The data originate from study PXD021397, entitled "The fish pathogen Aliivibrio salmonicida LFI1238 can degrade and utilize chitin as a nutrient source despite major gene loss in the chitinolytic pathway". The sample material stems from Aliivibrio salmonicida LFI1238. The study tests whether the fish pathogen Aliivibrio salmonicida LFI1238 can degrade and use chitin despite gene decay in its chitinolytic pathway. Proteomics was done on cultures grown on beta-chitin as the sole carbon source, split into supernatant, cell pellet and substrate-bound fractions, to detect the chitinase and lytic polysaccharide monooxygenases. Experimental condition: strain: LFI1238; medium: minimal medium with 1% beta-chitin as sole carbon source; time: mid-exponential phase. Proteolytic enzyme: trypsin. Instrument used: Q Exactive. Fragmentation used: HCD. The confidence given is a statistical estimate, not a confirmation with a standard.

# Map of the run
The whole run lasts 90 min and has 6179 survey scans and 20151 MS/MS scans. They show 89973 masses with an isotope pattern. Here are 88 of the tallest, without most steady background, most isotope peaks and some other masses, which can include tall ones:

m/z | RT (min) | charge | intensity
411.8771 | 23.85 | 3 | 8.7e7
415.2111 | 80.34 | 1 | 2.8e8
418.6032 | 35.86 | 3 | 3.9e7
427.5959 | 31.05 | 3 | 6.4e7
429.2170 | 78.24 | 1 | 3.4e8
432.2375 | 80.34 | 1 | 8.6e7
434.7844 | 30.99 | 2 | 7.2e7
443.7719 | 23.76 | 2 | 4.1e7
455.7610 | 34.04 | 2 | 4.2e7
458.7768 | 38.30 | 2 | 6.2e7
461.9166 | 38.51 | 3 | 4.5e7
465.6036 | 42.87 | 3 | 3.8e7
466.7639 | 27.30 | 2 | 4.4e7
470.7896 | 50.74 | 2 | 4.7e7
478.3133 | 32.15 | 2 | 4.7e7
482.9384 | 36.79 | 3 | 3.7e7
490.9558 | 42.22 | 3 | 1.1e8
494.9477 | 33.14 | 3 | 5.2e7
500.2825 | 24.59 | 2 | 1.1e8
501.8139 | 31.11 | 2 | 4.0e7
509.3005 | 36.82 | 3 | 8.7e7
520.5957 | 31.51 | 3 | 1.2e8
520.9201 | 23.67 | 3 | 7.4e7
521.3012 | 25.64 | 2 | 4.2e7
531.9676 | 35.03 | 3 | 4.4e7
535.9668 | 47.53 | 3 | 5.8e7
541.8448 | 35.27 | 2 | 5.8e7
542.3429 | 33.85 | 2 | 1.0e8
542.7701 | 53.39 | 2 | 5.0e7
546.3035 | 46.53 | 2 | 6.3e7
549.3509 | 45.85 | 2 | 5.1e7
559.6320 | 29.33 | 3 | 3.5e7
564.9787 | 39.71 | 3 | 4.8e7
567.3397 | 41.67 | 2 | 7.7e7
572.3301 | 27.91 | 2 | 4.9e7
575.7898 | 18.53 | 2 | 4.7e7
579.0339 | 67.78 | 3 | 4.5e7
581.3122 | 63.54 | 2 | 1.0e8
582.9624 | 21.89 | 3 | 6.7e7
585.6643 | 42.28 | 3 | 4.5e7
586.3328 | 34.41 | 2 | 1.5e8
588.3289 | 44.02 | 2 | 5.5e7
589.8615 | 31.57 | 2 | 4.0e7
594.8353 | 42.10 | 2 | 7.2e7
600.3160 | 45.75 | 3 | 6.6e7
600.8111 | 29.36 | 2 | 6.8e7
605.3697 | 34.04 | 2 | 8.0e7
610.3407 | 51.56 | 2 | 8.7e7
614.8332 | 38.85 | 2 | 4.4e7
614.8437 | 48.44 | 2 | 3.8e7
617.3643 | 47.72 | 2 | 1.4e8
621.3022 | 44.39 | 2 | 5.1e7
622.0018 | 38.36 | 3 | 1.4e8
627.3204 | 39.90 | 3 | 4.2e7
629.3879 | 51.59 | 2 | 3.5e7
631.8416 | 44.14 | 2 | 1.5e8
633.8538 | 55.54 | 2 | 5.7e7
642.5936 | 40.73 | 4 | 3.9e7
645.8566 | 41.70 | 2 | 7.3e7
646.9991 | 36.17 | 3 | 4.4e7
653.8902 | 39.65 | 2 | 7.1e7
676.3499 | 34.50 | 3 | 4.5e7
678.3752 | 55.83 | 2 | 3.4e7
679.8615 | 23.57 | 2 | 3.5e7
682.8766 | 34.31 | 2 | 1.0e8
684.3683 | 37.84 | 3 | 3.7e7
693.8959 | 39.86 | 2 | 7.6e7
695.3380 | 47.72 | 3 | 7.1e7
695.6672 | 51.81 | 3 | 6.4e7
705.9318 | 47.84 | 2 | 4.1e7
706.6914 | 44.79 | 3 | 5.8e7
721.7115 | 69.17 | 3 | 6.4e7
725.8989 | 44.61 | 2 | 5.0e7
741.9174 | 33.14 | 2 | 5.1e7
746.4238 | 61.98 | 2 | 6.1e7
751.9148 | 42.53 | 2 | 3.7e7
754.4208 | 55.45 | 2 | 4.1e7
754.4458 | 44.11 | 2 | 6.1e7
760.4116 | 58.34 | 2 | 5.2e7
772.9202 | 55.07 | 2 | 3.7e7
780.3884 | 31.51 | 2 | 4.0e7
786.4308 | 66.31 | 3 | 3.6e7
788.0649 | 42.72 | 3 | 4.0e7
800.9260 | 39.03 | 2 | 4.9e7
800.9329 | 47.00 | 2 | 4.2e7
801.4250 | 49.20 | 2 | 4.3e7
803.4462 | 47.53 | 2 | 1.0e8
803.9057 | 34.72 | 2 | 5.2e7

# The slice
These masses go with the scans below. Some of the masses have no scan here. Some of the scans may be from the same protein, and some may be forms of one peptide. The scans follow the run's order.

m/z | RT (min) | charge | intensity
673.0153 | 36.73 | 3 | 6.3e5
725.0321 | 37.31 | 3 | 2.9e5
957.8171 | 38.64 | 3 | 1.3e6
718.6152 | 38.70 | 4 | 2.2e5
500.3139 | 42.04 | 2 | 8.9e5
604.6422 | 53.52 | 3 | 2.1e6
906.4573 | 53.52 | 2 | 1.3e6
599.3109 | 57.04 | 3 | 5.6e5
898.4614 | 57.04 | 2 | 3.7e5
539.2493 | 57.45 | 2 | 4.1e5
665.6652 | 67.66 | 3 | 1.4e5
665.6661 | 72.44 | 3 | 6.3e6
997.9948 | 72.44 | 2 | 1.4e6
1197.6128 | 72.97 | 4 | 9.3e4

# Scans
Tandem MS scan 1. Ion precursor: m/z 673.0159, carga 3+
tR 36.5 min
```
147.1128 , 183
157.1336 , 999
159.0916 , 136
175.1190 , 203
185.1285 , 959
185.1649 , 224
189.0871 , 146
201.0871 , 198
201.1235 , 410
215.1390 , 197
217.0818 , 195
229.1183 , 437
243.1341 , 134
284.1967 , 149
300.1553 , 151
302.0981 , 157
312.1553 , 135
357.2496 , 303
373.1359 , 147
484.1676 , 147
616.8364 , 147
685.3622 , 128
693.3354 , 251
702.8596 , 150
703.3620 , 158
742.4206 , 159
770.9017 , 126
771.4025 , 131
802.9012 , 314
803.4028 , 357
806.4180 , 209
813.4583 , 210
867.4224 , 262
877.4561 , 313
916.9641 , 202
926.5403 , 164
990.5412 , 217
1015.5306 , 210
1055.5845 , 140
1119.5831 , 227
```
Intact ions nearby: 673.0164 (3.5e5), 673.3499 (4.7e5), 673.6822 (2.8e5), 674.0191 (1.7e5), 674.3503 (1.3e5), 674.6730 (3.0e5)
Top hit: ALVEAEGDIELAIENM[+15.9949]RK
How sure: 0.99
Source protein: Elongation factor Ts (tsf, B6EK56)
Ion assignments: 147.11 is y1, 157.13 is a2, 185.13 is b2, 201.09 is internal-EA, 201.12 is internal-VE-CO, 215.14 is internal-IE-CO, 229.12 is internal-VE, 243.13 is internal-IE, 284.20 is b3, 300.16 is internal-VEA, 302.10 is internal-EGD, 373.14 is internal-AEGD, 616.84 is y10 2+, 693.34 is y5, 702.86 is y12 2+, 703.36 is y12 2+ isotope, 742.42 is y6-CH4SO, 770.90 is y14-CH4SO 2+, 771.40 is y14-CH4SO 2+ isotope, 802.90 is y14 2+, 803.40 is y14 2+ isotope, 806.42 is y6, 813.46 is y7-CH4SO, 867.42 is y15 2+, 877.46 is y7, 916.96 is y16 2+, 926.54 is y8-CH4SO, 990.54 is y8, 1055.58 is y9-CH4SO, 1119.58 is y9

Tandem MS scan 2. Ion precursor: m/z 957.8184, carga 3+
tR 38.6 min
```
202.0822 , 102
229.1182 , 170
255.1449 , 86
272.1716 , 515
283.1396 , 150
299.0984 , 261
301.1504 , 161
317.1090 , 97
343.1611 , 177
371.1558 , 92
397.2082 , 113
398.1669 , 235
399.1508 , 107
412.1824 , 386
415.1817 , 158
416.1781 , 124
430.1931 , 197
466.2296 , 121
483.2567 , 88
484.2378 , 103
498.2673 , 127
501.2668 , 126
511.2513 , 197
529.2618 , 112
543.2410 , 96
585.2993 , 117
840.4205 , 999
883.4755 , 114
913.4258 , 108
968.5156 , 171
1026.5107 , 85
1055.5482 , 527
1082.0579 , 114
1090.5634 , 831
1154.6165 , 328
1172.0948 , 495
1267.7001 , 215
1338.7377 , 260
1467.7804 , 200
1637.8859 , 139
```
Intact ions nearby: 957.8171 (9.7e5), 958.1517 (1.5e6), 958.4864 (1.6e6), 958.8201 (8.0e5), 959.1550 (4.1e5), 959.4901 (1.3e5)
Top hit: LDNSVYPTTDQGLEALVSKPSASPEPR
How sure: 0.99
Source protein: Type II secretion system core protein G (epsG, B6EGP0)
Ion assignments: 202.08 is internal-NS, 229.12 is b2, 255.14 is y2-NH3, 272.17 is y2, 283.14 is internal-NSV-H2O, 299.10 is internal-DNS-H2O, 301.15 is internal-NSV, 317.11 is internal-DNS, 343.16 is b3, 412.18 is b4-H2O, 415.18 is internal-PTTD, 416.18 is internal-DNSV, 430.19 is b4, 498.27 is y4, 501.27 is a5, 511.25 is b5-H2O, 529.26 is b5, 543.24 is internal-PTTDQ, 585.30 is y5, 840.42 is y8, 883.48 is y17 2+, 968.52 is y9, 1055.55 is y10, 1082.06 is y21-NH3 2+, 1090.56 is y21 2+, 1154.62 is y11, 1172.09 is y22 2+, 1267.70 is y12, 1338.74 is y13, 1467.78 is y14, 1637.89 is y16

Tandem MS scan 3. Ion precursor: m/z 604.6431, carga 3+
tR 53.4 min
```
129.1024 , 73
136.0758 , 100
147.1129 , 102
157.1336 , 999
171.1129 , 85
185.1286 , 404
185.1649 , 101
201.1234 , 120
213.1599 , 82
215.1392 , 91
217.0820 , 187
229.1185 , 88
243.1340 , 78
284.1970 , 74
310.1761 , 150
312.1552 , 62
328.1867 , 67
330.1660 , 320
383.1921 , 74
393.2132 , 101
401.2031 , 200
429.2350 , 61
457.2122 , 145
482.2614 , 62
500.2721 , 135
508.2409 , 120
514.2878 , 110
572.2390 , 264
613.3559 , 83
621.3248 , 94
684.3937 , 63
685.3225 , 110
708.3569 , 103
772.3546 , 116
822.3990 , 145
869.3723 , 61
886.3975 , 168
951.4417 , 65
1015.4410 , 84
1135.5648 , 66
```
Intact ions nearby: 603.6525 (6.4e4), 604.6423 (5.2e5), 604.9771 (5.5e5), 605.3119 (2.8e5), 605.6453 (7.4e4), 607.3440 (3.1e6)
Top hit: AITDIVALENSLDM[+15.9949]YK
How sure: 0.99
Source protein: Type II secretion system core protein G (epsG, B6EGP0)
Ion assignments: 129.10 is y1-H2O, 136.08 is immonium Y, 147.11 is y1, 157.13 is a2, 171.11 is internal-VA, 185.13 is b2, 185.16 is internal-IV-CO, 201.12 is internal-SL, 213.16 is internal-IV, 215.14 is internal-IT, 217.08 is internal-TD, 229.12 is internal-DI, 243.13 is internal-LE, 284.20 is internal-IVA, 310.18 is y2, 312.16 is internal-ITD-H2O, 328.19 is internal-DIV, 330.17 is internal-ITD, 383.19 is b4-H2O, 393.21 is y3-CH4SO, 401.20 is b4, 429.24 is internal-TDIV, 457.21 is y3, 508.24 is y4-CH4SO, 514.29 is b5, 572.24 is y4, 613.36 is b6, 621.32 is y5-CH4SO, 684.39 is b7, 685.32 is y5, 708.36 is y6-CH4SO, 772.35 is y6, 822.40 is y7-CH4SO, 869.37 is y7-NH3, 886.40 is y7, 951.44 is y8-CH4SO, 1015.44 is y8, 1135.56 is y10-CH4SO

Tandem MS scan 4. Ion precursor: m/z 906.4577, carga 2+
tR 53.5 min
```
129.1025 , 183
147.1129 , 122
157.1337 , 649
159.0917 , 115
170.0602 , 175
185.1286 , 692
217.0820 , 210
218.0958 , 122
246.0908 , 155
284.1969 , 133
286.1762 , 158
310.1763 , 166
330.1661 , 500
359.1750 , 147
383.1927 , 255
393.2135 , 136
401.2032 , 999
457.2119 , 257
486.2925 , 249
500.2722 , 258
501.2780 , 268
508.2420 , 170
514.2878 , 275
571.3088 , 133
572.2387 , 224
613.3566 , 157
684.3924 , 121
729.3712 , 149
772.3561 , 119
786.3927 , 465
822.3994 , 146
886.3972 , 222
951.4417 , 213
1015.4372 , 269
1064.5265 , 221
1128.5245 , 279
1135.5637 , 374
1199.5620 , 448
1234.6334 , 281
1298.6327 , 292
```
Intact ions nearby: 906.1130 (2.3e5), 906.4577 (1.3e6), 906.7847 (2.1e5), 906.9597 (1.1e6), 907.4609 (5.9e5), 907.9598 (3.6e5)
The same neutral mass as scan 3, at another charge and at about the same time. Shared peaks include that scan's b7, y1, y2, y3, y4, y6, y7 and y8.
Top hit: AITDIVALENSLDM[+15.9949]YK
How sure: 0.99
Source protein: Type II secretion system core protein G (epsG, B6EGP0)
Ion assignments: 129.10 is y1-H2O, 147.11 is y1, 157.13 is a2, 185.13 is b2, 217.08 is internal-TD, 284.20 is internal-IVA, 286.18 is b3, 310.18 is y2, 330.17 is internal-ITD, 383.19 is b4-H2O, 393.21 is y3-CH4SO, 401.20 is b4, 457.21 is y3, 486.29 is a5, 508.24 is y4-CH4SO, 514.29 is b5, 572.24 is y4, 613.36 is b6, 684.39 is b7, 772.36 is y6, 822.40 is y7-CH4SO, 886.40 is y7, 951.44 is y8-CH4SO, 1015.44 is y8, 1064.53 is y9-CH4SO, 1128.52 is y9, 1135.56 is y10-CH4SO, 1199.56 is y10, 1234.63 is y11-CH4SO, 1298.63 is y11

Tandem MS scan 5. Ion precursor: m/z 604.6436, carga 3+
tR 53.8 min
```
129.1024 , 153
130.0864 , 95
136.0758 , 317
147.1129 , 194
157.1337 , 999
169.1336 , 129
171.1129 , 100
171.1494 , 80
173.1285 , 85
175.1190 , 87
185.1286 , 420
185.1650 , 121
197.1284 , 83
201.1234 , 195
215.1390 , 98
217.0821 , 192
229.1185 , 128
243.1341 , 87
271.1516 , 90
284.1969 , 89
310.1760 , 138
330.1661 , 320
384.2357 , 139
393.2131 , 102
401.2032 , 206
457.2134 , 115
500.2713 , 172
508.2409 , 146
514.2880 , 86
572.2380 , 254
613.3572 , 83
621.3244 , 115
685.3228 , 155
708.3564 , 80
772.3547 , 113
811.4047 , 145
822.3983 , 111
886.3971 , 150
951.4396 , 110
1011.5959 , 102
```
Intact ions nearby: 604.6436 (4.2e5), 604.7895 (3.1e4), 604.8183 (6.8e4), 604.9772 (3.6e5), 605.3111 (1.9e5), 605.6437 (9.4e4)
The same precursor as scan 3 and at about the same time. Recurring here: that scan's b6, y1, y2, y3, y4, y5, y6 and y7.
Top hit: AITDIVALENSLDM[+15.9949]YK
How sure: 0.99
Source protein: Type II secretion system core protein G (epsG, B6EGP0)
Ion assignments: 129.10 is y1-H2O, 130.09 is y1-NH3, 136.08 is immonium Y, 147.11 is y1, 157.13 is a2, 171.11 is internal-VA, 173.13 is internal-SL-CO, 185.13 is b2, 197.13 is internal-IT-H2O, 201.12 is internal-SL, 215.14 is internal-IT, 217.08 is internal-TD, 229.12 is internal-DI, 243.13 is internal-LE, 284.20 is internal-IVA, 310.18 is y2, 330.17 is internal-ITD, 393.21 is y3-CH4SO, 401.20 is b4, 457.21 is y3, 508.24 is y4-CH4SO, 514.29 is b5, 572.24 is y4, 613.36 is b6, 621.32 is y5-CH4SO, 685.32 is y5, 708.36 is y6-CH4SO, 772.35 is y6, 822.40 is y7-CH4SO, 886.40 is y7, 951.44 is y8-CH4SO

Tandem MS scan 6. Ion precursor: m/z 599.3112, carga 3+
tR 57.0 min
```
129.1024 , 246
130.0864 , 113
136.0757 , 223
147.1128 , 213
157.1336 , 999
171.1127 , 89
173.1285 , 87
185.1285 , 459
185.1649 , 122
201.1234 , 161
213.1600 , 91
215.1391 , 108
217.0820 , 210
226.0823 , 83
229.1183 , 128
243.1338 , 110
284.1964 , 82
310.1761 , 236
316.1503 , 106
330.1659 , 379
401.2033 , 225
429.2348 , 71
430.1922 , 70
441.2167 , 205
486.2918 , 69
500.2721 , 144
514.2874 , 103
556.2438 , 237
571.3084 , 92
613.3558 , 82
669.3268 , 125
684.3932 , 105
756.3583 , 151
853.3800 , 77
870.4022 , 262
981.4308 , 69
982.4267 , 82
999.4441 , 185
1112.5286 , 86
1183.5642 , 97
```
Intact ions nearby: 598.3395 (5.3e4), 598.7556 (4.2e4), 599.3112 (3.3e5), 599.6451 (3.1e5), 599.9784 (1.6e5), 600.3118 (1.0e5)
Against scan 4, the neutral mass is about 15.99 Da lighter. Recurring here: scan 4's b2, b4, b5, b6, b7, y1 and y2. Shifted by that mass: that scan's y3 to 441.22, y4 to 556.24, y6 to 756.36, y7 to 870.40, y8 to 999.44.
Top hit: AITDIVALENSLDMYK
How sure: 0.99
Source protein: Type II secretion system core protein G (epsG, B6EGP0)
Ion assignments: 129.10 is y1-H2O, 130.09 is y1-NH3, 136.08 is immonium Y, 147.11 is y1, 157.13 is a2, 171.11 is internal-VA, 173.13 is internal-SL-CO, 185.13 is b2, 185.16 is internal-IV-CO, 201.12 is internal-SL, 213.16 is internal-IV, 215.14 is internal-IT, 217.08 is internal-TD, 229.12 is internal-DI, 243.13 is internal-LE, 284.20 is internal-IVA, 310.18 is y2, 316.15 is internal-SLD, 330.17 is internal-ITD, 401.20 is b4, 429.23 is internal-TDIV, 430.19 is internal-NSLD, 441.22 is y3, 486.29 is a5, 514.29 is b5, 556.24 is y4, 613.36 is b6, 669.33 is y5, 684.39 is b7, 756.36 is y6, 853.38 is y7-NH3, 870.40 is y7, 981.43 is y8-H2O, 982.43 is y8-NH3, 999.44 is y8, 1112.53 is y9, 1183.56 is y10

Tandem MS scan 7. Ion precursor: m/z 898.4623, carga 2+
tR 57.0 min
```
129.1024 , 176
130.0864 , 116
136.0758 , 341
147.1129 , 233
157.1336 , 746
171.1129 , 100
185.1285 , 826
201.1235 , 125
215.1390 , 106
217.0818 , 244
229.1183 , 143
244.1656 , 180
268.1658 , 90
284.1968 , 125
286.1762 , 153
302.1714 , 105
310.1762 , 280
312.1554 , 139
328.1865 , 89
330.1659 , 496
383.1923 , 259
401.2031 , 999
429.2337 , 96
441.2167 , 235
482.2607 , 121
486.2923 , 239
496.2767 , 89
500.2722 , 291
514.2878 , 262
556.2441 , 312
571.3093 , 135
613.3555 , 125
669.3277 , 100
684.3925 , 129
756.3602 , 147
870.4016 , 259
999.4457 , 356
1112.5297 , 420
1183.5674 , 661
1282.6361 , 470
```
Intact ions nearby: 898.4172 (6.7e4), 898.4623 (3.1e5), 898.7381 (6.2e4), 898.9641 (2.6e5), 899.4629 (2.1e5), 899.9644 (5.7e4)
The same neutral mass as scan 6, in a different charge state and at about the same time. Recurring here: that scan's y3, y4, y5, y6, y7, y8, y9 and y10.
Top hit: AITDIVALENSLDMYK
How sure: 0.99
Source protein: Type II secretion system core protein G (epsG, B6EGP0)
Ion assignments: 129.10 is y1-H2O, 130.09 is y1-NH3, 136.08 is immonium Y, 147.11 is y1, 157.13 is a2, 171.11 is internal-VA, 185.13 is b2, 201.12 is internal-SL, 215.14 is internal-IT, 217.08 is internal-TD, 229.12 is internal-DI, 268.17 is b3-H2O, 284.20 is internal-IVA, 286.18 is b3, 310.18 is y2, 312.16 is internal-ITD-H2O, 328.19 is internal-DIV, 330.17 is internal-ITD, 383.19 is b4-H2O, 401.20 is b4, 429.23 is internal-TDIV, 441.22 is y3, 486.29 is a5, 496.28 is b5-H2O, 514.29 is b5, 556.24 is y4, 613.36 is b6, 669.33 is y5, 684.39 is b7, 756.36 is y6, 870.40 is y7, 999.45 is y8, 1112.53 is y9, 1183.57 is y10, 1282.64 is y11

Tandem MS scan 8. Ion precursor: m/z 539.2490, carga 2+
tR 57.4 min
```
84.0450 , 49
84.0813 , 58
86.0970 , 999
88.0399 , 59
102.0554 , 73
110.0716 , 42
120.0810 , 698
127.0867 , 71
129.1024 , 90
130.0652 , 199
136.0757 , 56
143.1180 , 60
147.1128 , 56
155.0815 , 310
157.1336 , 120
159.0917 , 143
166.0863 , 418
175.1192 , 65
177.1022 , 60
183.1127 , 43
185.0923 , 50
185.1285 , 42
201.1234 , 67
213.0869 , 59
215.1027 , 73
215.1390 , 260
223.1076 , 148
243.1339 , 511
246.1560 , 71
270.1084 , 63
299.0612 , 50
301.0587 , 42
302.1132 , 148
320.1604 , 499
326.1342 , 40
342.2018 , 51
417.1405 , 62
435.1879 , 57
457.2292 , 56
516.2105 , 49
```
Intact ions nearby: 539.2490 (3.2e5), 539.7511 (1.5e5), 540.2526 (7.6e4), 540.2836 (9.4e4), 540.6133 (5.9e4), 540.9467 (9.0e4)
Top hit: IEVDWDPGF
How sure: 0.99
Source protein: Ribosome maturation factor RimM (rimM, B6EGC0)
Ion assignments: 84.05 is immonium E-H2O, 86.10 is immonium L/I, 88.04 is immonium D, 102.06 is immonium E, 120.08 is immonium F, 127.09 is internal-PG-CO, 155.08 is internal-PG, 159.09 is immonium W, 166.09 is y1, 185.09 is internal-DP-CO, 213.09 is internal-DP, 215.10 is internal-VD, 215.14 is a2, 223.11 is y2, 243.13 is b2, 270.11 is internal-DPG, 302.11 is internal-DW, 320.16 is y3, 342.20 is b3, 417.14 is internal-DWD, 435.19 is y4, 457.23 is b4, 516.21 is internal-VDWD

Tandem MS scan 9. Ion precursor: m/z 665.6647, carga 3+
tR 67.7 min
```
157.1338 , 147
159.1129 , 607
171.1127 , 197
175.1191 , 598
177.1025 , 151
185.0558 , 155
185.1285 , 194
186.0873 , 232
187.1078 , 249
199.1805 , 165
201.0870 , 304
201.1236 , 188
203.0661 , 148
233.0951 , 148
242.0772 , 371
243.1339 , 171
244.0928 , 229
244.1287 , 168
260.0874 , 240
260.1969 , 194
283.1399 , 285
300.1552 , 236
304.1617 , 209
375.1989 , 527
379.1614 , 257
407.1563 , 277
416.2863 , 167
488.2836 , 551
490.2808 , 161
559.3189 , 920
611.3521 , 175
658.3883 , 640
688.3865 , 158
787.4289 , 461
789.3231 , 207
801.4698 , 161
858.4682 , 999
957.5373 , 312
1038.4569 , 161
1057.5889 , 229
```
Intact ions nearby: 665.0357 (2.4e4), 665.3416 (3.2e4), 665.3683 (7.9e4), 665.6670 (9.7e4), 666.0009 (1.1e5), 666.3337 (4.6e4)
Top hit: DSGFLGFANEVAEVALAER
How sure: 0.99
Source protein: Elongation factor Ts (tsf, B6EK56)
Ion assignments: 157.13 is internal-AL-CO, 171.11 is internal-LG, 175.12 is y1, 185.06 is b2-H2O, 185.13 is internal-AL, 186.09 is internal-AN, 201.09 is internal-AE, 203.07 is b2, 242.08 is b3-H2O, 244.09 is internal-NE, 260.09 is b3, 300.16 is internal-EVA, 304.16 is y2, 375.20 is y3, 379.16 is a4, 407.16 is b4, 488.28 is y4, 559.32 is y5, 658.39 is y6, 787.43 is y7, 858.47 is y8, 957.54 is y9, 1038.46 is b10

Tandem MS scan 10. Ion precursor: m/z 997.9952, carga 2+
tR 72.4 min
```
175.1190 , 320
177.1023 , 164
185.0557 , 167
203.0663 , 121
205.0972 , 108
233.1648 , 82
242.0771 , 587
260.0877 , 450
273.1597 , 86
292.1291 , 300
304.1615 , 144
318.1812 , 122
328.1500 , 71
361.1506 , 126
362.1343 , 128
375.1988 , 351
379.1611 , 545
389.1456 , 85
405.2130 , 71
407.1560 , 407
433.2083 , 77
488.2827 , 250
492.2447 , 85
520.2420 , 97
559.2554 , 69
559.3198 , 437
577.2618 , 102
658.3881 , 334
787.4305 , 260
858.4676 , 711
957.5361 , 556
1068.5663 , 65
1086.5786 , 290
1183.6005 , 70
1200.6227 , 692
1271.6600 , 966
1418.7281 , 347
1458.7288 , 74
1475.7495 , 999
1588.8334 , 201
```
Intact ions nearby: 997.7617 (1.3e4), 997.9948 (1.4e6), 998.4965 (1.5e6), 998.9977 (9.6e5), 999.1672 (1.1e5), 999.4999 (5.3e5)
The same neutral mass as scan 9, at another charge, but 5 min later. Shared peaks include that scan's y2, y3, y4, y5, y6, y7, y8 and y9.
Top hit: DSGFLGFANEVAEVALAER
How sure: 0.99
Source protein: Elongation factor Ts (tsf, B6EK56)
Ion assignments: 175.12 is y1, 177.10 is internal-GF-CO, 185.06 is b2-H2O, 203.07 is b2, 205.10 is internal-GF, 242.08 is b3-H2O, 260.09 is b3, 292.13 is internal-SGF, 304.16 is y2, 318.18 is internal-GFL, 375.20 is y3, 379.16 is a4, 389.15 is b4-H2O, 405.21 is internal-SGFL, 407.16 is b4, 488.28 is y4, 492.24 is a5, 520.24 is b5, 559.26 is b6-H2O, 559.32 is y5, 577.26 is b6, 658.39 is y6, 787.43 is y7, 858.47 is y8, 957.54 is y9, 1068.57 is y10-H2O, 1086.58 is y10, 1183.60 is y11-NH3, 1200.62 is y11, 1271.66 is y12, 1418.73 is y13, 1458.73 is y14-NH3, 1475.75 is y14, 1588.83 is y15

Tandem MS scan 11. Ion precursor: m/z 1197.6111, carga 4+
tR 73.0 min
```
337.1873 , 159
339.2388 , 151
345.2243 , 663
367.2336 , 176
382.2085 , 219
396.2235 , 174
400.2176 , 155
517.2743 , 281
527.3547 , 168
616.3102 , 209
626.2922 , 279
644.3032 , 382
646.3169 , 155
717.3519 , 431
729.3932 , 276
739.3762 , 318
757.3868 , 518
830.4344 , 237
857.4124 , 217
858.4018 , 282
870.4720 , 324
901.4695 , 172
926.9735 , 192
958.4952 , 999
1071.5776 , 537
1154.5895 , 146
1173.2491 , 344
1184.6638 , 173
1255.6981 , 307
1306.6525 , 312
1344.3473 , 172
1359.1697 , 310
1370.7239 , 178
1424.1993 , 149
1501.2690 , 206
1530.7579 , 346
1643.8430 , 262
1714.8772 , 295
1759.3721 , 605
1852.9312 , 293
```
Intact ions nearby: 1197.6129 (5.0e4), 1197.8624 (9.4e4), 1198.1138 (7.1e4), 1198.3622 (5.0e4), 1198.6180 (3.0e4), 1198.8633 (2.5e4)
Top hit: no peptide assigned

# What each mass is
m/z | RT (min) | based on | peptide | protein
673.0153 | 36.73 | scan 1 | ALVEAEGDIELAIENM[+15.9949]RK | tsf
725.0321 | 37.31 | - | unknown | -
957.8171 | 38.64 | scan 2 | LDNSVYPTTDQGLEALVSKPSASPEPR | epsG
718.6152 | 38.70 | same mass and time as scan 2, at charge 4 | LDNSVYPTTDQGLEALVSKPSASPEPR | epsG
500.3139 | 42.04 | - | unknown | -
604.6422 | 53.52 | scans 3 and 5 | AITDIVALENSLDM[+15.9949]YK | epsG
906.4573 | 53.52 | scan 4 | AITDIVALENSLDM[+15.9949]YK | epsG
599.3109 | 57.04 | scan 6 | AITDIVALENSLDMYK | epsG
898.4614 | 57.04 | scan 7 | AITDIVALENSLDMYK | epsG
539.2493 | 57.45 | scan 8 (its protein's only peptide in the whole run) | IEVDWDPGF | rimM (rests on one peptide)
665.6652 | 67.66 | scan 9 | DSGFLGFANEVAEVALAER | tsf
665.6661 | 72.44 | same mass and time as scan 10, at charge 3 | DSGFLGFANEVAEVALAER | tsf
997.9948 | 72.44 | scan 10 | DSGFLGFANEVAEVALAER | tsf
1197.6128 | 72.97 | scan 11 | unknown | -

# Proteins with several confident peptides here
- Scans 1, 9 and 10: 2 peptides of Elongation factor Ts (tsf, B6EK56). These scans cover residues 26-43 and 86-104 of its 282 residues.
- Scans 2, 3, 4, 5, 6 and 7: 2 peptides of Type II secretion system core protein G (epsG, B6EGP0). These scans cover residues 48-90 of its 149 residues.